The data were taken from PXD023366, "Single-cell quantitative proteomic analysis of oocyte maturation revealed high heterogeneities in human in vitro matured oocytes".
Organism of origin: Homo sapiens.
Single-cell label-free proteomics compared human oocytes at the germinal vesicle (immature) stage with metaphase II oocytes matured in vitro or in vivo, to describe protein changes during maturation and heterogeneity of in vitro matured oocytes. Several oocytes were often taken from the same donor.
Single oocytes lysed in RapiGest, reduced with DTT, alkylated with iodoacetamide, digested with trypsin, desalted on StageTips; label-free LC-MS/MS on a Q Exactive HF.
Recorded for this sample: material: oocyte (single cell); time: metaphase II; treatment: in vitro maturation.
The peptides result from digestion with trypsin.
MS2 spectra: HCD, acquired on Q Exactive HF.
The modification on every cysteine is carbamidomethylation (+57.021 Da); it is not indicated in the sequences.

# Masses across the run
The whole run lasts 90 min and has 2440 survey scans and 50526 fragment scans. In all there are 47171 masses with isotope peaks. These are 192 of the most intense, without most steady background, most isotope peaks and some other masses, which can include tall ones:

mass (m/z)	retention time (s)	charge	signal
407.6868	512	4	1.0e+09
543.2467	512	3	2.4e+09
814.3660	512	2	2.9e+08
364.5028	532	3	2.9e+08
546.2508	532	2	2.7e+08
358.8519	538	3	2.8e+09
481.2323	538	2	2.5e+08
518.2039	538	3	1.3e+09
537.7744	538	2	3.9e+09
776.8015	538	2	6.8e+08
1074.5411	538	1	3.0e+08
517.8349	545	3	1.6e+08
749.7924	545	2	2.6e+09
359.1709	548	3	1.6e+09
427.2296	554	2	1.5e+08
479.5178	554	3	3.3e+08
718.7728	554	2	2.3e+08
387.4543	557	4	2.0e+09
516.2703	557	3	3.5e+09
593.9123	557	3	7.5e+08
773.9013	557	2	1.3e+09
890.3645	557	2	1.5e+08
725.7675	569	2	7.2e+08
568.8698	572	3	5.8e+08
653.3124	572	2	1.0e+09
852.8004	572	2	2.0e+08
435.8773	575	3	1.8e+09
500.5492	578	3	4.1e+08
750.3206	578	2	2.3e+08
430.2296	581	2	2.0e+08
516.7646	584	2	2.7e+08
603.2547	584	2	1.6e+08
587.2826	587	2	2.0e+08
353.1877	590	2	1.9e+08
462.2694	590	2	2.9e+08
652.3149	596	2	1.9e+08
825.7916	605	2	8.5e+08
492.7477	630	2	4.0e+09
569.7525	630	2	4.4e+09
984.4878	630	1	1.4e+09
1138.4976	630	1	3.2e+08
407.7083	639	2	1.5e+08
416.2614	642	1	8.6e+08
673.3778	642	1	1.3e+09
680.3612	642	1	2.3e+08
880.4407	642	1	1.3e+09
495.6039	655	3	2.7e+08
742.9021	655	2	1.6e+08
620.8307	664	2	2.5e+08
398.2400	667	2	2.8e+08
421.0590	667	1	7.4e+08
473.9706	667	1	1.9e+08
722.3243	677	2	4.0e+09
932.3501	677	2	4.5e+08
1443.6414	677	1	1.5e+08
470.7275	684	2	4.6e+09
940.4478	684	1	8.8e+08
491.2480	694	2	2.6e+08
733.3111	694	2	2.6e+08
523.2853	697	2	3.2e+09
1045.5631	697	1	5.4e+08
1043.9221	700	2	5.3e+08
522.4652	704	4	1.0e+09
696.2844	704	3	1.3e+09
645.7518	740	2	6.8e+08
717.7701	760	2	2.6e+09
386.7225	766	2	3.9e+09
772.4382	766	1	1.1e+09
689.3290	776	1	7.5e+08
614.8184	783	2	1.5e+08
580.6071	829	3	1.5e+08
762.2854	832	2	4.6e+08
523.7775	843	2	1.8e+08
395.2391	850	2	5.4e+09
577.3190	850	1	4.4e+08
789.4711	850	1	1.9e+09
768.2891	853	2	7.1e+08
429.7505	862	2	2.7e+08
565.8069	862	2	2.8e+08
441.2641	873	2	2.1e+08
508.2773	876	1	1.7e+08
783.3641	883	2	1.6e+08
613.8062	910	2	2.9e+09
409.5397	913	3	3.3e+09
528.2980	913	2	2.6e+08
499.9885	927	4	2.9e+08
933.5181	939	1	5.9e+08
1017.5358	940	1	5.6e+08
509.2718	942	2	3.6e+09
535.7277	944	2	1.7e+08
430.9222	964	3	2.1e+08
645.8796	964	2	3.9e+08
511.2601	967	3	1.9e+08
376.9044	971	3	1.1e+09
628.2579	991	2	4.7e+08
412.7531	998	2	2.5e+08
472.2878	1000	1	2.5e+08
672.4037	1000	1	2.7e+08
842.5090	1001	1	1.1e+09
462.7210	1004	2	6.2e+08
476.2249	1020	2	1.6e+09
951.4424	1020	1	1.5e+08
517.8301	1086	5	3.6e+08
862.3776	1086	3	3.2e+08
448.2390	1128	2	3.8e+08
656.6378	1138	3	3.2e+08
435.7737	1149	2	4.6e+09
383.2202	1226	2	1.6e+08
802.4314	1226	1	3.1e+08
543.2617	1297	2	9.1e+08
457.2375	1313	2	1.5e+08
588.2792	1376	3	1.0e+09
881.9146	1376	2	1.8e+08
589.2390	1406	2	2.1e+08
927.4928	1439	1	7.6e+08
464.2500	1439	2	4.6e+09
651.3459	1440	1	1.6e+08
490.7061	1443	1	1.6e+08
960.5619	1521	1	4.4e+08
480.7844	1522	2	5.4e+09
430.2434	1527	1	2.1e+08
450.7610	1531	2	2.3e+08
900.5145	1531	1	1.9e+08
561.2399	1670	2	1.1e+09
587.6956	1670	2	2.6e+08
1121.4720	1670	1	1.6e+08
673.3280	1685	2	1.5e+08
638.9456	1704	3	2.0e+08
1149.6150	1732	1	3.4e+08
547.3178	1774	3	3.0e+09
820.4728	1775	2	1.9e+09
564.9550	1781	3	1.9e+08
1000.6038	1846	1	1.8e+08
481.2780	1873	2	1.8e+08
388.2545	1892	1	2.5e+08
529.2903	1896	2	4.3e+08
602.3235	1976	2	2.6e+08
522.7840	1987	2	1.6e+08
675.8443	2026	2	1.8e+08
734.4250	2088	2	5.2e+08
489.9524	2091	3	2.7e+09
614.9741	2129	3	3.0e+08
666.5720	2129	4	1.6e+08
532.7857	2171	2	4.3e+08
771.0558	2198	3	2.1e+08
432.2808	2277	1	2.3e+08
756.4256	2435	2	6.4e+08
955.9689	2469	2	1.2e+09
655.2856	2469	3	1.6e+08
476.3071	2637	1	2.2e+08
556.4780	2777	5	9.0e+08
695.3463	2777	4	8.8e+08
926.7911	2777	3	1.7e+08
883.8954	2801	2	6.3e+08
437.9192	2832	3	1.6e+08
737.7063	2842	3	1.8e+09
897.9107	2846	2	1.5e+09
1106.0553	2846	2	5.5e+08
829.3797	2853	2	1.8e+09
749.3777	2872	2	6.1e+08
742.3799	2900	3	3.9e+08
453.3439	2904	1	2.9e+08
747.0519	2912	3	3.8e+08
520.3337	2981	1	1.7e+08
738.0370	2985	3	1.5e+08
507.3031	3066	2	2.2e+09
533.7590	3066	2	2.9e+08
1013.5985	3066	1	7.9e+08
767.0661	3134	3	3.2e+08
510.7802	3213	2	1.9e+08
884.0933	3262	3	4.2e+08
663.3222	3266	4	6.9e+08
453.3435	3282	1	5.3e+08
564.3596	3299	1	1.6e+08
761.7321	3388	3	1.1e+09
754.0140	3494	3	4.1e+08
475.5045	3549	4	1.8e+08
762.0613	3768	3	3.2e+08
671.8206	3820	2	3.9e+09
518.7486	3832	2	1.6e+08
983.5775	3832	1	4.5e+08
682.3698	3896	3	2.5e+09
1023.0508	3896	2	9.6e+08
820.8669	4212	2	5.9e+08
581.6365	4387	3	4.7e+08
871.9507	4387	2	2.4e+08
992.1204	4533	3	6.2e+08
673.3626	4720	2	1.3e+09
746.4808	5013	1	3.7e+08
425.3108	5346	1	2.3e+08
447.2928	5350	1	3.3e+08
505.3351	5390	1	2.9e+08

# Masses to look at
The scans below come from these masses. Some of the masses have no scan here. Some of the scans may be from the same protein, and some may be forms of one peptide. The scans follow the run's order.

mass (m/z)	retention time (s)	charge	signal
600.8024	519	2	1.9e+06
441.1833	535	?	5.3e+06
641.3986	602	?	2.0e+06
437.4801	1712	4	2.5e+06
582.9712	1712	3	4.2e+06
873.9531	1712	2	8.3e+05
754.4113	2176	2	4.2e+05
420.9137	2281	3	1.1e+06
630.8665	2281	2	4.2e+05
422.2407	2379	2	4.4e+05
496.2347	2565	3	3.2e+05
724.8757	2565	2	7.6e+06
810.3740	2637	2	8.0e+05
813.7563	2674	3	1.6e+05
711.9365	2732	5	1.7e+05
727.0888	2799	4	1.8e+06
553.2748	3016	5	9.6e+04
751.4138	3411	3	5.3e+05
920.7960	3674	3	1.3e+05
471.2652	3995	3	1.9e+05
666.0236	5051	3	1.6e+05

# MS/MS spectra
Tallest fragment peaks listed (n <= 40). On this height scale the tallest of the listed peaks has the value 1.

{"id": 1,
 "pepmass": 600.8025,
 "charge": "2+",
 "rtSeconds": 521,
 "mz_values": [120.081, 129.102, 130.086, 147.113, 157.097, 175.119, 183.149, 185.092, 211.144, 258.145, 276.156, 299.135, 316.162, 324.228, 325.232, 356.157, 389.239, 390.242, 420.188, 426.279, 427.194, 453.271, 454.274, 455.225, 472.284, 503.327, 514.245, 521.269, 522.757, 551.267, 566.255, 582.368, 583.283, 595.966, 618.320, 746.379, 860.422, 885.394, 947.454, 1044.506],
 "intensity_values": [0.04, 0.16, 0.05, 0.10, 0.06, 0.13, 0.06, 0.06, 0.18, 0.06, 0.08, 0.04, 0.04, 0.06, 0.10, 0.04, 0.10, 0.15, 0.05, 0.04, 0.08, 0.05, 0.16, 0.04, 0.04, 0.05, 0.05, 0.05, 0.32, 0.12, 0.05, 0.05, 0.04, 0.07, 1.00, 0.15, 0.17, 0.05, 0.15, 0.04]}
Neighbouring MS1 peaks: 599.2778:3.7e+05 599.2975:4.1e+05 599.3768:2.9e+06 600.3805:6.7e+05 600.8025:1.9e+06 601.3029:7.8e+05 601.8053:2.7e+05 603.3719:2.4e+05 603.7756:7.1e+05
Putative peptide: VGPSNQPSTSAR
Conf.: 0.99
Protein: E3 ubiquitin-protein ligase UHRF2 (UHRF2, Q96PU4)
Assigned peaks: y6 at 618.32, y10^2+ at 522.76, y8 at 860.42, a2 at 129.10, y9 at 947.45, y7 at 746.38, y1 at 175.12, y11^2+ at 551.27, int(PSNQ) at 427.19, b2 at 157.10, int(PS) at 185.09, y10-NH3^2+ at 514.25, y5 at 521.27, b6-NH3 at 566.26, y3-NH3 at 316.16, int(PSN) at 299.14, b6 at 583.28, b5 at 455.23, int(GPSN) at 356.16, y10 at 1044.51

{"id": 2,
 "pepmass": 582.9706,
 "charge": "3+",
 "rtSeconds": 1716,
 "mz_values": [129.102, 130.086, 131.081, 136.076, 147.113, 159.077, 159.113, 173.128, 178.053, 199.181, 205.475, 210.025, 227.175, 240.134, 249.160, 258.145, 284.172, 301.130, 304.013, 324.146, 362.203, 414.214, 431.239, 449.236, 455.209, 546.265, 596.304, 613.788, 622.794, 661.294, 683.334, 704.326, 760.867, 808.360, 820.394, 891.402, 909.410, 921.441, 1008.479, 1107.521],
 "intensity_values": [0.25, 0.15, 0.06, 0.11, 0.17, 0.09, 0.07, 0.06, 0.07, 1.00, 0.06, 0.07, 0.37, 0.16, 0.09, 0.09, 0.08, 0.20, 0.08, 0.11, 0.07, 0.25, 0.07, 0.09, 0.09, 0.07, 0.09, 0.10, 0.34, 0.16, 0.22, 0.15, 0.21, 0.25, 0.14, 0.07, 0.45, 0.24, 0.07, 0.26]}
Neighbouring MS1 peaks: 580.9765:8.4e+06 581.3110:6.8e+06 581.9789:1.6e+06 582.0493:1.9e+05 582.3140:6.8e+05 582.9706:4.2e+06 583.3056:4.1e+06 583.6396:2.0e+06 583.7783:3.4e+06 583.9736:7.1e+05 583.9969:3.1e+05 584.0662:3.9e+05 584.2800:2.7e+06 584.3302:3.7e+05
Putative peptide: LILYHWTHSFSSQK
Conf.: 0.99
Protein: Ganglioside-induced differentiation-associated protein 1 (GDAP1, Q8TB36)
Assigned peaks: a2 at 199.18, b2 at 227.18, y10^2+ at 622.79, y9 at 1107.52, y1-H2O at 129.10, int(LYH) at 414.21, y8 at 921.44, y6 at 683.33, y12^2+ at 760.87, int(YH) at 301.13, y1 at 147.11, y11^2+ at 704.33, y1-NH3 at 130.09, y7 at 820.39, immonium Y at 136.08, int(HW) at 324.15, y10-H2O^2+ at 613.79, y4 at 449.24, y5 at 596.30, y2-NH3 at 258.15, y3 at 362.20

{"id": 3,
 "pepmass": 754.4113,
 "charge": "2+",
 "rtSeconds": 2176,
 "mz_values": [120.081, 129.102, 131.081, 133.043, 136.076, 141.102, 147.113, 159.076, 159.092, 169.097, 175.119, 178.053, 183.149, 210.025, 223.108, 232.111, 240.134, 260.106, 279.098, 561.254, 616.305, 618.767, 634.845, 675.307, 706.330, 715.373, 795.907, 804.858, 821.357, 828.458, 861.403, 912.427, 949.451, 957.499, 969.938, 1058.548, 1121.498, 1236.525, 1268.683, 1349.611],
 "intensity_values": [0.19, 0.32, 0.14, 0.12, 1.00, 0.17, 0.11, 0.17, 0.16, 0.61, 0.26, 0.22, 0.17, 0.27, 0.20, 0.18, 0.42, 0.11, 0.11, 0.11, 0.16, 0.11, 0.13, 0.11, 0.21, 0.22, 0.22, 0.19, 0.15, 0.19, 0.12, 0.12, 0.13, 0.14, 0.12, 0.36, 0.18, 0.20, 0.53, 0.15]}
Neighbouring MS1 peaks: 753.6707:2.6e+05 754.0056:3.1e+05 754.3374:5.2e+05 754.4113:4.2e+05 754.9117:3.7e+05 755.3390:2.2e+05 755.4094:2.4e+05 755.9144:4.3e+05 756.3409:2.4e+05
Putative peptide: PAAPITEIVSQPER
Conf.: 0.99
Protein: NACHT, LRR and PYD domains-containing protein 4 (NLRP4, Q96MN2)
Assigned peaks: b2 at 169.10, y11 at 1268.68, b3 at 240.13, y9 at 1058.55, y1 at 175.12, y6 at 715.37, y7 at 828.46, a2 at 141.10, y5 at 616.31, y8 at 957.50, y11^2+ at 634.85

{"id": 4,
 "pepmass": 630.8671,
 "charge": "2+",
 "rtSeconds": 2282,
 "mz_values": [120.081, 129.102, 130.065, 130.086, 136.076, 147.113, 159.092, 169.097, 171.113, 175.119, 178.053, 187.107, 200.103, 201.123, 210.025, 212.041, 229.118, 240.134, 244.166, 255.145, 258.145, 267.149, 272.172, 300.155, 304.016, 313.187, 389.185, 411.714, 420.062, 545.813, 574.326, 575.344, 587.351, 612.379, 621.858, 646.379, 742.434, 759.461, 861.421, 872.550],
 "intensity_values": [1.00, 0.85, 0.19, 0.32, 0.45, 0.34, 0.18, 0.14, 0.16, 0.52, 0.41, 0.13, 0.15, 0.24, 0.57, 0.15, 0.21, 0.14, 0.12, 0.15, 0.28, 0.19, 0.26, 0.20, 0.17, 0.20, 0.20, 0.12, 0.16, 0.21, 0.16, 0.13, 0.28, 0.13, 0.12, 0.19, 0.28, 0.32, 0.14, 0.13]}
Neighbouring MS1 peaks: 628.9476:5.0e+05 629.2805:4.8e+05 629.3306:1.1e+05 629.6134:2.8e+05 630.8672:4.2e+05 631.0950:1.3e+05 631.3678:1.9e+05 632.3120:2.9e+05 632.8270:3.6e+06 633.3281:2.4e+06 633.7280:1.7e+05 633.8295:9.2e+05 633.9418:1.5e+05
Putative peptide: LGSMILAFRPR
Conf.: 0.99
Protein: Ganglioside-induced differentiation-associated protein 1 (GDAP1, Q8TB36)
Assigned peaks: immonium F at 120.08, y1 at 175.12, y6 at 759.46, y6-NH3 at 742.43, b3 at 258.15, y2 at 272.17, y9^2+ at 545.81, b4 at 389.19, y5 at 646.38, y10^2+ at 574.33, b2 at 171.11, y2-NH3 at 255.15, b3-H2O at 240.13, y4 at 575.34, y7 at 872.55, precursor-H2O^2+ at 621.86

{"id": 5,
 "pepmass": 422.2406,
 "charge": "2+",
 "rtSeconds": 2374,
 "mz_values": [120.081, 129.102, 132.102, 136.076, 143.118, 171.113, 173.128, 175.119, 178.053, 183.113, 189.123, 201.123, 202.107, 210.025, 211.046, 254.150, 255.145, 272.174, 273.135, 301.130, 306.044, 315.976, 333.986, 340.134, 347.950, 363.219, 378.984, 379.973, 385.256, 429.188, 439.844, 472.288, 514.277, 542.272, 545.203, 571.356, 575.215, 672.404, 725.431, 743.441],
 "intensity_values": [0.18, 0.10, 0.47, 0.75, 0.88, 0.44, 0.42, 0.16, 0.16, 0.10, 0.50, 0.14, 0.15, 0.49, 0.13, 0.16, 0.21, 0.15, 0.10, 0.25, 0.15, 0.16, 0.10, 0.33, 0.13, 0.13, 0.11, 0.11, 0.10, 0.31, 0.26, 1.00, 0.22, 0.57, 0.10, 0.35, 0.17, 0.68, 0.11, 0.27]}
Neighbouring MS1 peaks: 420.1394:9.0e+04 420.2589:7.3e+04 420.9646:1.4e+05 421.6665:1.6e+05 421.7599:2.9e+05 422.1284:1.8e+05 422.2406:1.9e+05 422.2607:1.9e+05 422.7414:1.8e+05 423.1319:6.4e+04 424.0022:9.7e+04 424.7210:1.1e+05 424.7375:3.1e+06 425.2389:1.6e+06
Putative peptide: HYGALIGL
Conf.: 0.98
Protein: Bisphosphoglycerate mutase (BPGM, P07738)
Assigned peaks: immonium Y at 136.08, b5 at 542.27, y2 at 189.12, y1 at 132.10, y2-H2O at 171.11, b4 at 429.19, b2 at 301.13, a5 at 514.28, a2 at 273.14

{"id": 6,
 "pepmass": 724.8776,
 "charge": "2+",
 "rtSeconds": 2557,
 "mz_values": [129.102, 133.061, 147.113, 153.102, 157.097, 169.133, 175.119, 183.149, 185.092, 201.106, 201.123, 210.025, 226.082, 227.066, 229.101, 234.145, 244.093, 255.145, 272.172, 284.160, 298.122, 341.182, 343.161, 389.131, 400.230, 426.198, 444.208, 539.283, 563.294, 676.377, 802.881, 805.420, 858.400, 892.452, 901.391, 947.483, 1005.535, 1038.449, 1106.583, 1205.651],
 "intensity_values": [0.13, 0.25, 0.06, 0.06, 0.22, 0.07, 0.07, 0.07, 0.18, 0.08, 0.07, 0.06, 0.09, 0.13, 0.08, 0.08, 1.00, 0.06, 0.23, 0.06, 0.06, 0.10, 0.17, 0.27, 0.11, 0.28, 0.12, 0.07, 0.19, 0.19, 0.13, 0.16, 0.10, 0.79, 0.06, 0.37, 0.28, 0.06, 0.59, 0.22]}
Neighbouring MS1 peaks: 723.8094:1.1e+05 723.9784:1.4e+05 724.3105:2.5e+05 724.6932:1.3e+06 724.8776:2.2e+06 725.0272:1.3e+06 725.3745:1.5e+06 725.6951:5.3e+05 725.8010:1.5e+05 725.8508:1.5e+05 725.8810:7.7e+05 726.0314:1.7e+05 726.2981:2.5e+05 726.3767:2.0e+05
Putative peptide: DQVTISEIYQPR
Conf.: 0.99
Protein: NACHT, LRR and PYD domains-containing protein 4 (NLRP4, Q96MN2)
Assigned peaks: b2 at 244.09, y7 at 892.45, y9 at 1106.58, y8 at 1005.54, b4-H2O at 426.20, y2 at 272.17, y10 at 1205.65, y4 at 563.29, y5 at 676.38, b3 at 343.16, y6 at 805.42, b2-NH3 at 227.07, b4 at 444.21, y3 at 400.23, b2-H2O at 226.08, b5-H2O at 539.28, int(VT) at 201.12, y1 at 175.12, y2-NH3 at 255.15

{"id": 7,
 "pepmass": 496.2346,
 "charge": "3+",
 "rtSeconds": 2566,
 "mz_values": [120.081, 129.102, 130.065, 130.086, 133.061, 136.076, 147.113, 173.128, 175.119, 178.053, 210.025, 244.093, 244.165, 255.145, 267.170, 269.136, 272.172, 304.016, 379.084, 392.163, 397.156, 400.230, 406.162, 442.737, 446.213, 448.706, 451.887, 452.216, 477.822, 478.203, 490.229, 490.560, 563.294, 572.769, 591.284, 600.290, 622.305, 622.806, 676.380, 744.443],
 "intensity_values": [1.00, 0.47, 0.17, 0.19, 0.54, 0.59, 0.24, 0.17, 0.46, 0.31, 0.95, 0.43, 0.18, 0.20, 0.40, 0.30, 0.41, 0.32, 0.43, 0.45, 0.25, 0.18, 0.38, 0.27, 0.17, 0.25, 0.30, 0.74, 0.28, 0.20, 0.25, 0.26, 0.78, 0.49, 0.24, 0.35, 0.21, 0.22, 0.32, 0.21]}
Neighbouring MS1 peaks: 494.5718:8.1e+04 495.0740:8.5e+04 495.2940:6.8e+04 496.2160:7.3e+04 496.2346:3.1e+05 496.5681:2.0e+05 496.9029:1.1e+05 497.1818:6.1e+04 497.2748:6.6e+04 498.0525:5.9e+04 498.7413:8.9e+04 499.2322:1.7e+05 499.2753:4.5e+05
Relative to scan 6, the neutral mass is about 37.94 Da heavier. The peaks in common include that scan's b2, y1, y2, y3, y4 and y5.
Putative peptide: DQVTISEIYQPR plus a calcium ion in place of two protons (+37.947 Da), site not determined
Conf.: 0.90
Protein: NACHT, LRR and PYD domains-containing protein 4 (NLRP4, Q96MN2)
Assigned peaks: y4 at 563.29, immonium Y at 136.08, y9^2+ at 572.77, y1 at 175.12, b2 at 244.09, y2 at 272.17, y5 at 676.38, precursor-NH3^3+ at 490.56, precursor-H2O^3+ at 490.23, y10^2+ iso1 at 622.81, y10^2+ at 622.31, y2-NH3 at 255.15, y3 at 400.23

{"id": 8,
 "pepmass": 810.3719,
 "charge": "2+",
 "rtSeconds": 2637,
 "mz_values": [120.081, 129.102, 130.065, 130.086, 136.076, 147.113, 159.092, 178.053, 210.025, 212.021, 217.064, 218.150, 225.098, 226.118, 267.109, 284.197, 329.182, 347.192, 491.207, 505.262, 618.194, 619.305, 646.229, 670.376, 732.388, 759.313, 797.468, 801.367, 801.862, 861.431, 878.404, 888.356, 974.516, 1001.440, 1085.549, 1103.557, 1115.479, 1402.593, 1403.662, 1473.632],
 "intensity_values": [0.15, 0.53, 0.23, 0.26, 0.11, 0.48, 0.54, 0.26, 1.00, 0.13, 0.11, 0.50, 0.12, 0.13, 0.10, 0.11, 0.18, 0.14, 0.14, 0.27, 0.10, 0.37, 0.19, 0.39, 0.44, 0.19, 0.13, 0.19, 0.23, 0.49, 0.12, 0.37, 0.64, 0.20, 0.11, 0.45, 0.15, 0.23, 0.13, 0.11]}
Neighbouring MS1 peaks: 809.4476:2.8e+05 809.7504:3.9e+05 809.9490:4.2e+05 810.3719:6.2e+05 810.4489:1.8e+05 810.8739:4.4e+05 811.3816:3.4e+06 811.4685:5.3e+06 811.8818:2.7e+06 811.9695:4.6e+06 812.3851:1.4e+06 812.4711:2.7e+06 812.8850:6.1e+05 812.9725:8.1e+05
Putative peptide: M(ox)S(-h2o)GGWELELNGTEAK
Conf.: 0.90
Protein: Complement component 1 Q subcomponent-binding protein, mitochondrial (C1QBP, Q07021)
Assigned peaks: y9 at 974.52, immonium W at 159.09, y1-H2O at 129.10, y2 at 218.15, y8 at 861.43, y1 at 147.11, y10 at 1103.56, y7 at 732.39, b8 at 888.36, y6 at 619.31, y5 at 505.26, y1-NH3 at 130.09, precursor-NH3^2+ at 801.86, b13 at 1402.59, b9 at 1001.44, b6 at 646.23, b7 at 759.31, precursor-H2O^2+ at 801.37, y3-H2O at 329.18, b10 at 1115.48, y3 at 347.19, b2 at 217.06, y10-H2O at 1085.55, b14 at 1473.63, b4-CH4SO at 267.11

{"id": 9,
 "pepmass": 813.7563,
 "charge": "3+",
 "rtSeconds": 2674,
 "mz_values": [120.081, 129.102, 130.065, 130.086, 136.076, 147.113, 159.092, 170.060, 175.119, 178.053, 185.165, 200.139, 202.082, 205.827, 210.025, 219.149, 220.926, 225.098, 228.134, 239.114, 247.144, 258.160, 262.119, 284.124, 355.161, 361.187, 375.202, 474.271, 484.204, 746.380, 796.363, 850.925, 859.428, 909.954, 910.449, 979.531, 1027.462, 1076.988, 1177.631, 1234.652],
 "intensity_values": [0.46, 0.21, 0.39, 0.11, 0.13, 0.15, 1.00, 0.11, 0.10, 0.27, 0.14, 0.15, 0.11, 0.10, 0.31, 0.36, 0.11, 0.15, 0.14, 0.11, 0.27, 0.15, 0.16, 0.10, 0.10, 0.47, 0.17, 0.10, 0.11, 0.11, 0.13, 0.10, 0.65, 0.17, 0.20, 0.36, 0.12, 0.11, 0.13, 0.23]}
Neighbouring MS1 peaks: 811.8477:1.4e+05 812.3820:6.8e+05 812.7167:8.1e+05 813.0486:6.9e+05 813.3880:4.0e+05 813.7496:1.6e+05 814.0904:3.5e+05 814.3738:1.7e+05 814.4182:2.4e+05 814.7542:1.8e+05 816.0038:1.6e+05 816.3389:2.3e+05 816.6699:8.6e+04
Putative peptide: VFNLFTPEGAEGPTPQTQHQLK
Conf.: 0.90
Protein: NACHT, LRR and PYD domains-containing protein 4 (NLRP4, Q96MN2)
Assigned peaks: y16^2+ at 859.43, b3 at 361.19, immonium F at 120.08, a2 at 219.15, y8 at 979.53, b2 at 247.14, y11 at 1234.65, y1-H2O at 129.10, y17^2+ iso1 at 910.45, int(FNL) at 375.20, y17^2+ at 909.95, int(FN) at 262.12, int(NL-CO) at 200.14, y1 at 147.11, int(NL) at 228.13, y10 at 1177.63, y14^2+ at 746.38, int(PEGAE) at 484.20, y1-NH3 at 130.09, b4 at 474.27, int(PEG) at 284.12, int(PEGA) at 355.16

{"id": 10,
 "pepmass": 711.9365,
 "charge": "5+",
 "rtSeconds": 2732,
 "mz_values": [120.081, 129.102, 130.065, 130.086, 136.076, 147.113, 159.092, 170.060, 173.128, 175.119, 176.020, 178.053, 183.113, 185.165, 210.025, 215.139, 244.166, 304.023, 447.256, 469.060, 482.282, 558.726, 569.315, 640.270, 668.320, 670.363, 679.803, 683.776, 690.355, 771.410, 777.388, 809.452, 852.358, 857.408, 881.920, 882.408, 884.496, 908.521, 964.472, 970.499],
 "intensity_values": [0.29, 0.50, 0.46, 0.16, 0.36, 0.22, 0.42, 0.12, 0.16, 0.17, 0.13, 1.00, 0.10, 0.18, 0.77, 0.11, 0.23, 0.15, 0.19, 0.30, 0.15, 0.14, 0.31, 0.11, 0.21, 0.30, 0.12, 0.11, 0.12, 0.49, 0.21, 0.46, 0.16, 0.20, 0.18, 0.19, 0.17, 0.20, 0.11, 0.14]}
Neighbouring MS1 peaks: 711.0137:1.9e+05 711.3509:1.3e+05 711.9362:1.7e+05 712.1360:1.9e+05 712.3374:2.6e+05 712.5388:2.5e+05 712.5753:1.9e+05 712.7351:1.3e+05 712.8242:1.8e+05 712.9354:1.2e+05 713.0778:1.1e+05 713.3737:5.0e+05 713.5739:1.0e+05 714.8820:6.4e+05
Putative peptide: KEDEHSSTSDYSLICWHHICSVLTTSGHLR
Conf.: 0.90
Protein: NACHT, LRR and PYD domains-containing protein 4 (NLRP4, Q96MN2)
Assigned peaks: y7 at 771.41, immonium W at 159.09, immonium Y at 136.08, y5 at 569.32, y6 at 670.36, y1 at 175.12, y8 at 884.50, y4 at 482.28, b10^2+ at 558.73, b12^2+ at 683.78

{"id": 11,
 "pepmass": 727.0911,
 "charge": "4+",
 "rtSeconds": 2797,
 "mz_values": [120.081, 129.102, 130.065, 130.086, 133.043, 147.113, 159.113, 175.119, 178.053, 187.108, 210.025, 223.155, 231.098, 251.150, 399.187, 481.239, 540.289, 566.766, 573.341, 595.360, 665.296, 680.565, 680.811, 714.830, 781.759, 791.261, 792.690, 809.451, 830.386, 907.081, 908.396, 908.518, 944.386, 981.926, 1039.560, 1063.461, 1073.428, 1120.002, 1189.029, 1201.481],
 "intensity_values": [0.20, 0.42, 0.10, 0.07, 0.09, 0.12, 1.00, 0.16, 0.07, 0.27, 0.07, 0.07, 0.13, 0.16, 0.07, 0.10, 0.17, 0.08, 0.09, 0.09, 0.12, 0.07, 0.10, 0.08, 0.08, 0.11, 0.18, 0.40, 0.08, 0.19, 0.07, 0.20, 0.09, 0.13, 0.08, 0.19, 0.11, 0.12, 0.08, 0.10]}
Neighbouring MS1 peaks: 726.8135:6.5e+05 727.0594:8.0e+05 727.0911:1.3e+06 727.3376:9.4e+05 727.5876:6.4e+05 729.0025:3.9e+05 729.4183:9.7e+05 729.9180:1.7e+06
Putative peptide: SVTEIHLYFEEEVKQEECDHLDR
Conf.: 0.99
Protein: NACHT, LRR and PYD domains-containing protein 4 (NLRP4, Q96MN2)
Assigned peaks: a2 at 159.11, b2 at 187.11, immonium F at 120.08, y16^2+ at 1063.46, y21^3+ at 907.08, y18^3+ at 792.69, y4 at 540.29, y1 at 175.12, int(IH) at 251.15, int(TE) at 231.10, y15^2+ at 981.93, y10^2+ at 665.30, y17^2+ at 1120.00, y8 at 1073.43, int(TEIH) at 481.24, y21^4+ iso1 at 680.81, y9 at 1201.48, y7 at 944.39, immonium C(cam) at 133.04, y19^3+ at 830.39, y11^2+ at 714.83, y14^2+ at 908.40, int(IH-CO) at 223.16, y21^4+ at 680.57, b4-H2O at 399.19

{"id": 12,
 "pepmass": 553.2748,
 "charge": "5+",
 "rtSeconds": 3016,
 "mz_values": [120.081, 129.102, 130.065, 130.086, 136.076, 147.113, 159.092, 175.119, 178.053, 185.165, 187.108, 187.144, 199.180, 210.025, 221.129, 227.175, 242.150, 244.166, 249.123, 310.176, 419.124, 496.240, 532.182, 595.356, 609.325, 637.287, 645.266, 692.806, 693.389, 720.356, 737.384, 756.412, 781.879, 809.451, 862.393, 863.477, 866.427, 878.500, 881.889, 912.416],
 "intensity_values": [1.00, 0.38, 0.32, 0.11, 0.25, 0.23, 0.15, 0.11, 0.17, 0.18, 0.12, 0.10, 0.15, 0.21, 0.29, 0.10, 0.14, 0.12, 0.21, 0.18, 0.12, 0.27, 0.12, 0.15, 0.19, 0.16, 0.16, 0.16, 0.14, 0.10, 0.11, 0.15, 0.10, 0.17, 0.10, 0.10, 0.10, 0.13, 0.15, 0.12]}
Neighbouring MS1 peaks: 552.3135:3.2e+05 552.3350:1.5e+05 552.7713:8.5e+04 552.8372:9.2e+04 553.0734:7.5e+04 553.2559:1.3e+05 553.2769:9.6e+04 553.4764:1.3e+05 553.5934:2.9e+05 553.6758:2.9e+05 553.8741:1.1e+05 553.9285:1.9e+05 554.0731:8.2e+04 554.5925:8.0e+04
Putative peptide: none found

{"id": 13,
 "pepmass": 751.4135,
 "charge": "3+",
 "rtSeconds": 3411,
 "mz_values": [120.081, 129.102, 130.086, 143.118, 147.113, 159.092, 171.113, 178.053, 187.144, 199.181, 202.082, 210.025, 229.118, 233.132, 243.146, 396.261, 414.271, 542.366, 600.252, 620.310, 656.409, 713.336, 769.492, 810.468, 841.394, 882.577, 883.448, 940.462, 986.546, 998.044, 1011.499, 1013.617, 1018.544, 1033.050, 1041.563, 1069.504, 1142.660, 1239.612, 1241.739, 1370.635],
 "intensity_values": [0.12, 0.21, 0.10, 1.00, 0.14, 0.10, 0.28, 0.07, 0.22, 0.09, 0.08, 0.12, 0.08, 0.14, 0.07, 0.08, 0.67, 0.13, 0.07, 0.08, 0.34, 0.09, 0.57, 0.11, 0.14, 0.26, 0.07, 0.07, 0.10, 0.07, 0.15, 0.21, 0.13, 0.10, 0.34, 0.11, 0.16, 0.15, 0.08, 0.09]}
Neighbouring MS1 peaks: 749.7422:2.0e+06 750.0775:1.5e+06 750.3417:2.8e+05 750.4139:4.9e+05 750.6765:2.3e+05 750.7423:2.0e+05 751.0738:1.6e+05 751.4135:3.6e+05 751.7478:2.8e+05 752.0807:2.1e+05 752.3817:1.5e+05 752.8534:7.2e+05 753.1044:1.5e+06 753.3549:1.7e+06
Putative peptide: GISNFNHLQVEMILNKPGLK
Conf.: 0.99
Protein: Aldo-keto reductase family 1 member B1 (AKR1B1, P15121)
Assigned peaks: a2 at 143.12, y4 at 414.27, y7 at 769.49, y6 at 656.41, y18^2+ at 1041.56, b2 at 171.11, y8 at 882.58, y9 at 1013.62, y1-H2O at 129.10, y10 at 1142.66, b9 at 1011.50, b11 at 1239.61, y1 at 147.11, y5 at 542.37, immonium F at 120.08, y14^2+ at 810.47, y18-NH3^2+ at 1033.05, y1-NH3 at 130.09, y4-H2O at 396.26, b11^2+ at 620.31, int(SN) at 202.08, int(VE) at 229.12, y11 at 1241.74, y17^2+ at 998.04, int(NK) at 243.15, b8 at 883.45

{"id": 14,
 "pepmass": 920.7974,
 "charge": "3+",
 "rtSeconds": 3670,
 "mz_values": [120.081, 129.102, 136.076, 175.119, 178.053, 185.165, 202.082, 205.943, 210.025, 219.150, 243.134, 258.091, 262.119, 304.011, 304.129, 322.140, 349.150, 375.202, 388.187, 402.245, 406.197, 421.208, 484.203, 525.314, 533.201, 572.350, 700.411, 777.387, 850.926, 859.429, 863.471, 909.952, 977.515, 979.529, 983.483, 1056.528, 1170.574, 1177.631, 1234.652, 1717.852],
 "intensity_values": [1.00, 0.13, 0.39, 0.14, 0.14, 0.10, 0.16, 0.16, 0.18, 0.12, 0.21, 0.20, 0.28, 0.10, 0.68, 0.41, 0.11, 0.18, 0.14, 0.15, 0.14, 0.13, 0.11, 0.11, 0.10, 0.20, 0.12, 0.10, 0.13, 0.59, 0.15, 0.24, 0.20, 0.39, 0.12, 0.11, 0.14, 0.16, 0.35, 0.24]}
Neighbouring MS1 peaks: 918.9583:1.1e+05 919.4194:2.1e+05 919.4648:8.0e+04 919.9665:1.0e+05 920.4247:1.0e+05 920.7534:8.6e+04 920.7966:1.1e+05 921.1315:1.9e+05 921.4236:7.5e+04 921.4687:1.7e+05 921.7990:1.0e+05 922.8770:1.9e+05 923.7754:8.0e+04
Against scan 9, this peptide measures about 321.12 Da heavier. Recurring here: that scan's y8, y10, y11, y16^2+ and y17^2+.
Putative peptide: SSFVFNLFTPEGAEGPTPQTQHQLK
Conf.: 0.90
Protein: NACHT, LRR and PYD domains-containing protein 4 (NLRP4, Q96MN2)
Assigned peaks: immonium F at 120.08, b3-H2O at 304.13, y16^2+ at 859.43, b3 at 322.14, y8 at 979.53, y11 at 1234.65, int(FN) at 262.12, y16 at 1717.85, y17^2+ at 909.95, int(FNL) at 375.20, y10 at 1177.63, y21^2+ at 1170.57, b4 at 421.21, y1-H2O at 129.10, y18^2+ at 983.48, y4 at 525.31, int(PEGAE) at 484.20, b7-H2O at 777.39

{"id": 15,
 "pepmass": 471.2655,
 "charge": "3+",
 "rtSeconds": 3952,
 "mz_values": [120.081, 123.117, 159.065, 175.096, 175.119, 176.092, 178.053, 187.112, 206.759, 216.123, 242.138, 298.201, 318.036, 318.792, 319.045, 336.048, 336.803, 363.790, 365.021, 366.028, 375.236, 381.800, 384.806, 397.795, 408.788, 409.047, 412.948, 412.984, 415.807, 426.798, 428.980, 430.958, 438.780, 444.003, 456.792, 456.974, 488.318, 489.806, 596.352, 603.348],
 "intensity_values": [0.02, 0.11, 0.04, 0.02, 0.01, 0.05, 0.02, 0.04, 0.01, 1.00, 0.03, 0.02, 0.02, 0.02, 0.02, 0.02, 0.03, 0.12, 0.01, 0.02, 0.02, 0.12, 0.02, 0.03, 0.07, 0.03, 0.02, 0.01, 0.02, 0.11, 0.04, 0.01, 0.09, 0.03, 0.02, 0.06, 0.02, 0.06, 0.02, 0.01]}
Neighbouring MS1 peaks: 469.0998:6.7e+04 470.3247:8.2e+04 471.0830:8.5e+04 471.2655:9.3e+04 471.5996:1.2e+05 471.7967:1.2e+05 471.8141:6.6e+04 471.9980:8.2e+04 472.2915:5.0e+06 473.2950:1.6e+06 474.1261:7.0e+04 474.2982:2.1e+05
Putative peptide: ELPPTSLADLISR
Conf.: 0.90
Protein: NACHT, LRR and PYD domains-containing protein 4 (NLRP4, Q96MN2)
Assigned peaks: y3 at 375.24, y4 at 488.32, y1 at 175.12, y5 at 603.35

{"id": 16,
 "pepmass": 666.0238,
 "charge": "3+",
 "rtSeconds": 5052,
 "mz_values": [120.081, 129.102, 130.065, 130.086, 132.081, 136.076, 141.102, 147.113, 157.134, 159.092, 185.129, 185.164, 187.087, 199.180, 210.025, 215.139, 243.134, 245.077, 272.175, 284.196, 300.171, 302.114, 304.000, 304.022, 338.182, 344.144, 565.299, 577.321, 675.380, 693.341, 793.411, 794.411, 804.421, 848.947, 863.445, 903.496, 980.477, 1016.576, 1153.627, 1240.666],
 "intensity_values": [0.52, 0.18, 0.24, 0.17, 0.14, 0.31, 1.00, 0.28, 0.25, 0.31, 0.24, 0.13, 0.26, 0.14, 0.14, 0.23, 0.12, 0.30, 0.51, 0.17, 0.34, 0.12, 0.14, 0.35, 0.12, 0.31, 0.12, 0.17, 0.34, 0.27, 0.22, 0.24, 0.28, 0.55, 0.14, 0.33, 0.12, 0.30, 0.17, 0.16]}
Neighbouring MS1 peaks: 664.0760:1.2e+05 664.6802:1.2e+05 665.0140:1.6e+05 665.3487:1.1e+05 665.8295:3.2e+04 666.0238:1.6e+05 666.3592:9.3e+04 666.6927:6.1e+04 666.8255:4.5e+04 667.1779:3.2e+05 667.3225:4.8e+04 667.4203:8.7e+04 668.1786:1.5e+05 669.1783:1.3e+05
Putative peptide: LWDEVLSHLVEGPNFLK
Conf.: 0.99
Protein: E3 ubiquitin-protein ligase UHRF2 (UHRF2, Q96PU4)
Assigned peaks: y15^2+ at 848.95, immonium F at 120.08, a2 at 272.18, y6 at 675.38, b2 at 300.17, y8 at 903.50, immonium W at 159.09, int(DEV) at 344.14, int(DE) at 245.08, y9 at 1016.58, y1 at 147.11, y7 at 804.42, y1-H2O at 129.10, y10 at 1153.63, y1-NH3 at 130.09, y10^2+ at 577.32, y11 at 1240.67, int(WD) at 302.11, b8 at 980.48, int(LSH) at 338.18

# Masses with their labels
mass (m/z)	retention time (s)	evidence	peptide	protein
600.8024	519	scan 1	VGPSNQPSTSAR	UHRF2
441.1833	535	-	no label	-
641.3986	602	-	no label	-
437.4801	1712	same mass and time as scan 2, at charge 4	LILYHWTHSFSSQK	GDAP1
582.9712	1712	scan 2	LILYHWTHSFSSQK	GDAP1
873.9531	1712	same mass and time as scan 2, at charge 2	LILYHWTHSFSSQK	GDAP1
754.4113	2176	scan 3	PAAPITEIVSQPER	NLRP4
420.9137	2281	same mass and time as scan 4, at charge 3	LGSMILAFRPR	GDAP1
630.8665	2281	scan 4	LGSMILAFRPR	GDAP1
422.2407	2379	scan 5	HYGALIGL	BPGM
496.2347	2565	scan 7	DQVTISEIYQPR with a calcium ion in place of two protons (+37.947 Da) (unlocalised)	NLRP4
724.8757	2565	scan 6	DQVTISEIYQPR	NLRP4
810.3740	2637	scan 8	M(ox)S(-h2o)GGWELELNGTEAK	C1QBP
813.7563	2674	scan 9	VFNLFTPEGAEGPTPQTQHQLK	NLRP4
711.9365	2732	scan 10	KEDEHSSTSDYSLICWHHICSVLTTSGHLR	NLRP4
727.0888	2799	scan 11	SVTEIHLYFEEEVKQEECDHLDR	NLRP4
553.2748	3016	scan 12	no label	-
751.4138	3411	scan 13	GISNFNHLQVEMILNKPGLK	AKR1B1
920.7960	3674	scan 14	SSFVFNLFTPEGAEGPTPQTQHQLK	NLRP4
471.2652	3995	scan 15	ELPPTSLADLISR	NLRP4
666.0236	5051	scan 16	LWDEVLSHLVEGPNFLK	UHRF2

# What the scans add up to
- Scans 1 and 16: 2 peptides of E3 ubiquitin-protein ligase UHRF2 (UHRF2, Q96PU4). These scans cover residues 105-116 and 709-725 of its 802 residues.
- Scans 2 and 4: 2 peptides of Ganglioside-induced differentiation-associated protein 1 (GDAP1, Q8TB36). These scans cover residues 26-39 and 344-354 of its 358 residues.
- Scans 3, 6, 7, 9, 10, 11, 14 and 15: 7 peptides of NACHT, LRR and PYD domains-containing protein 4 (NLRP4, Q96MN2). These scans cover residues 115-137, 195-207, 212-225, 289-300, 373-397 and 612-641 of its 994 residues.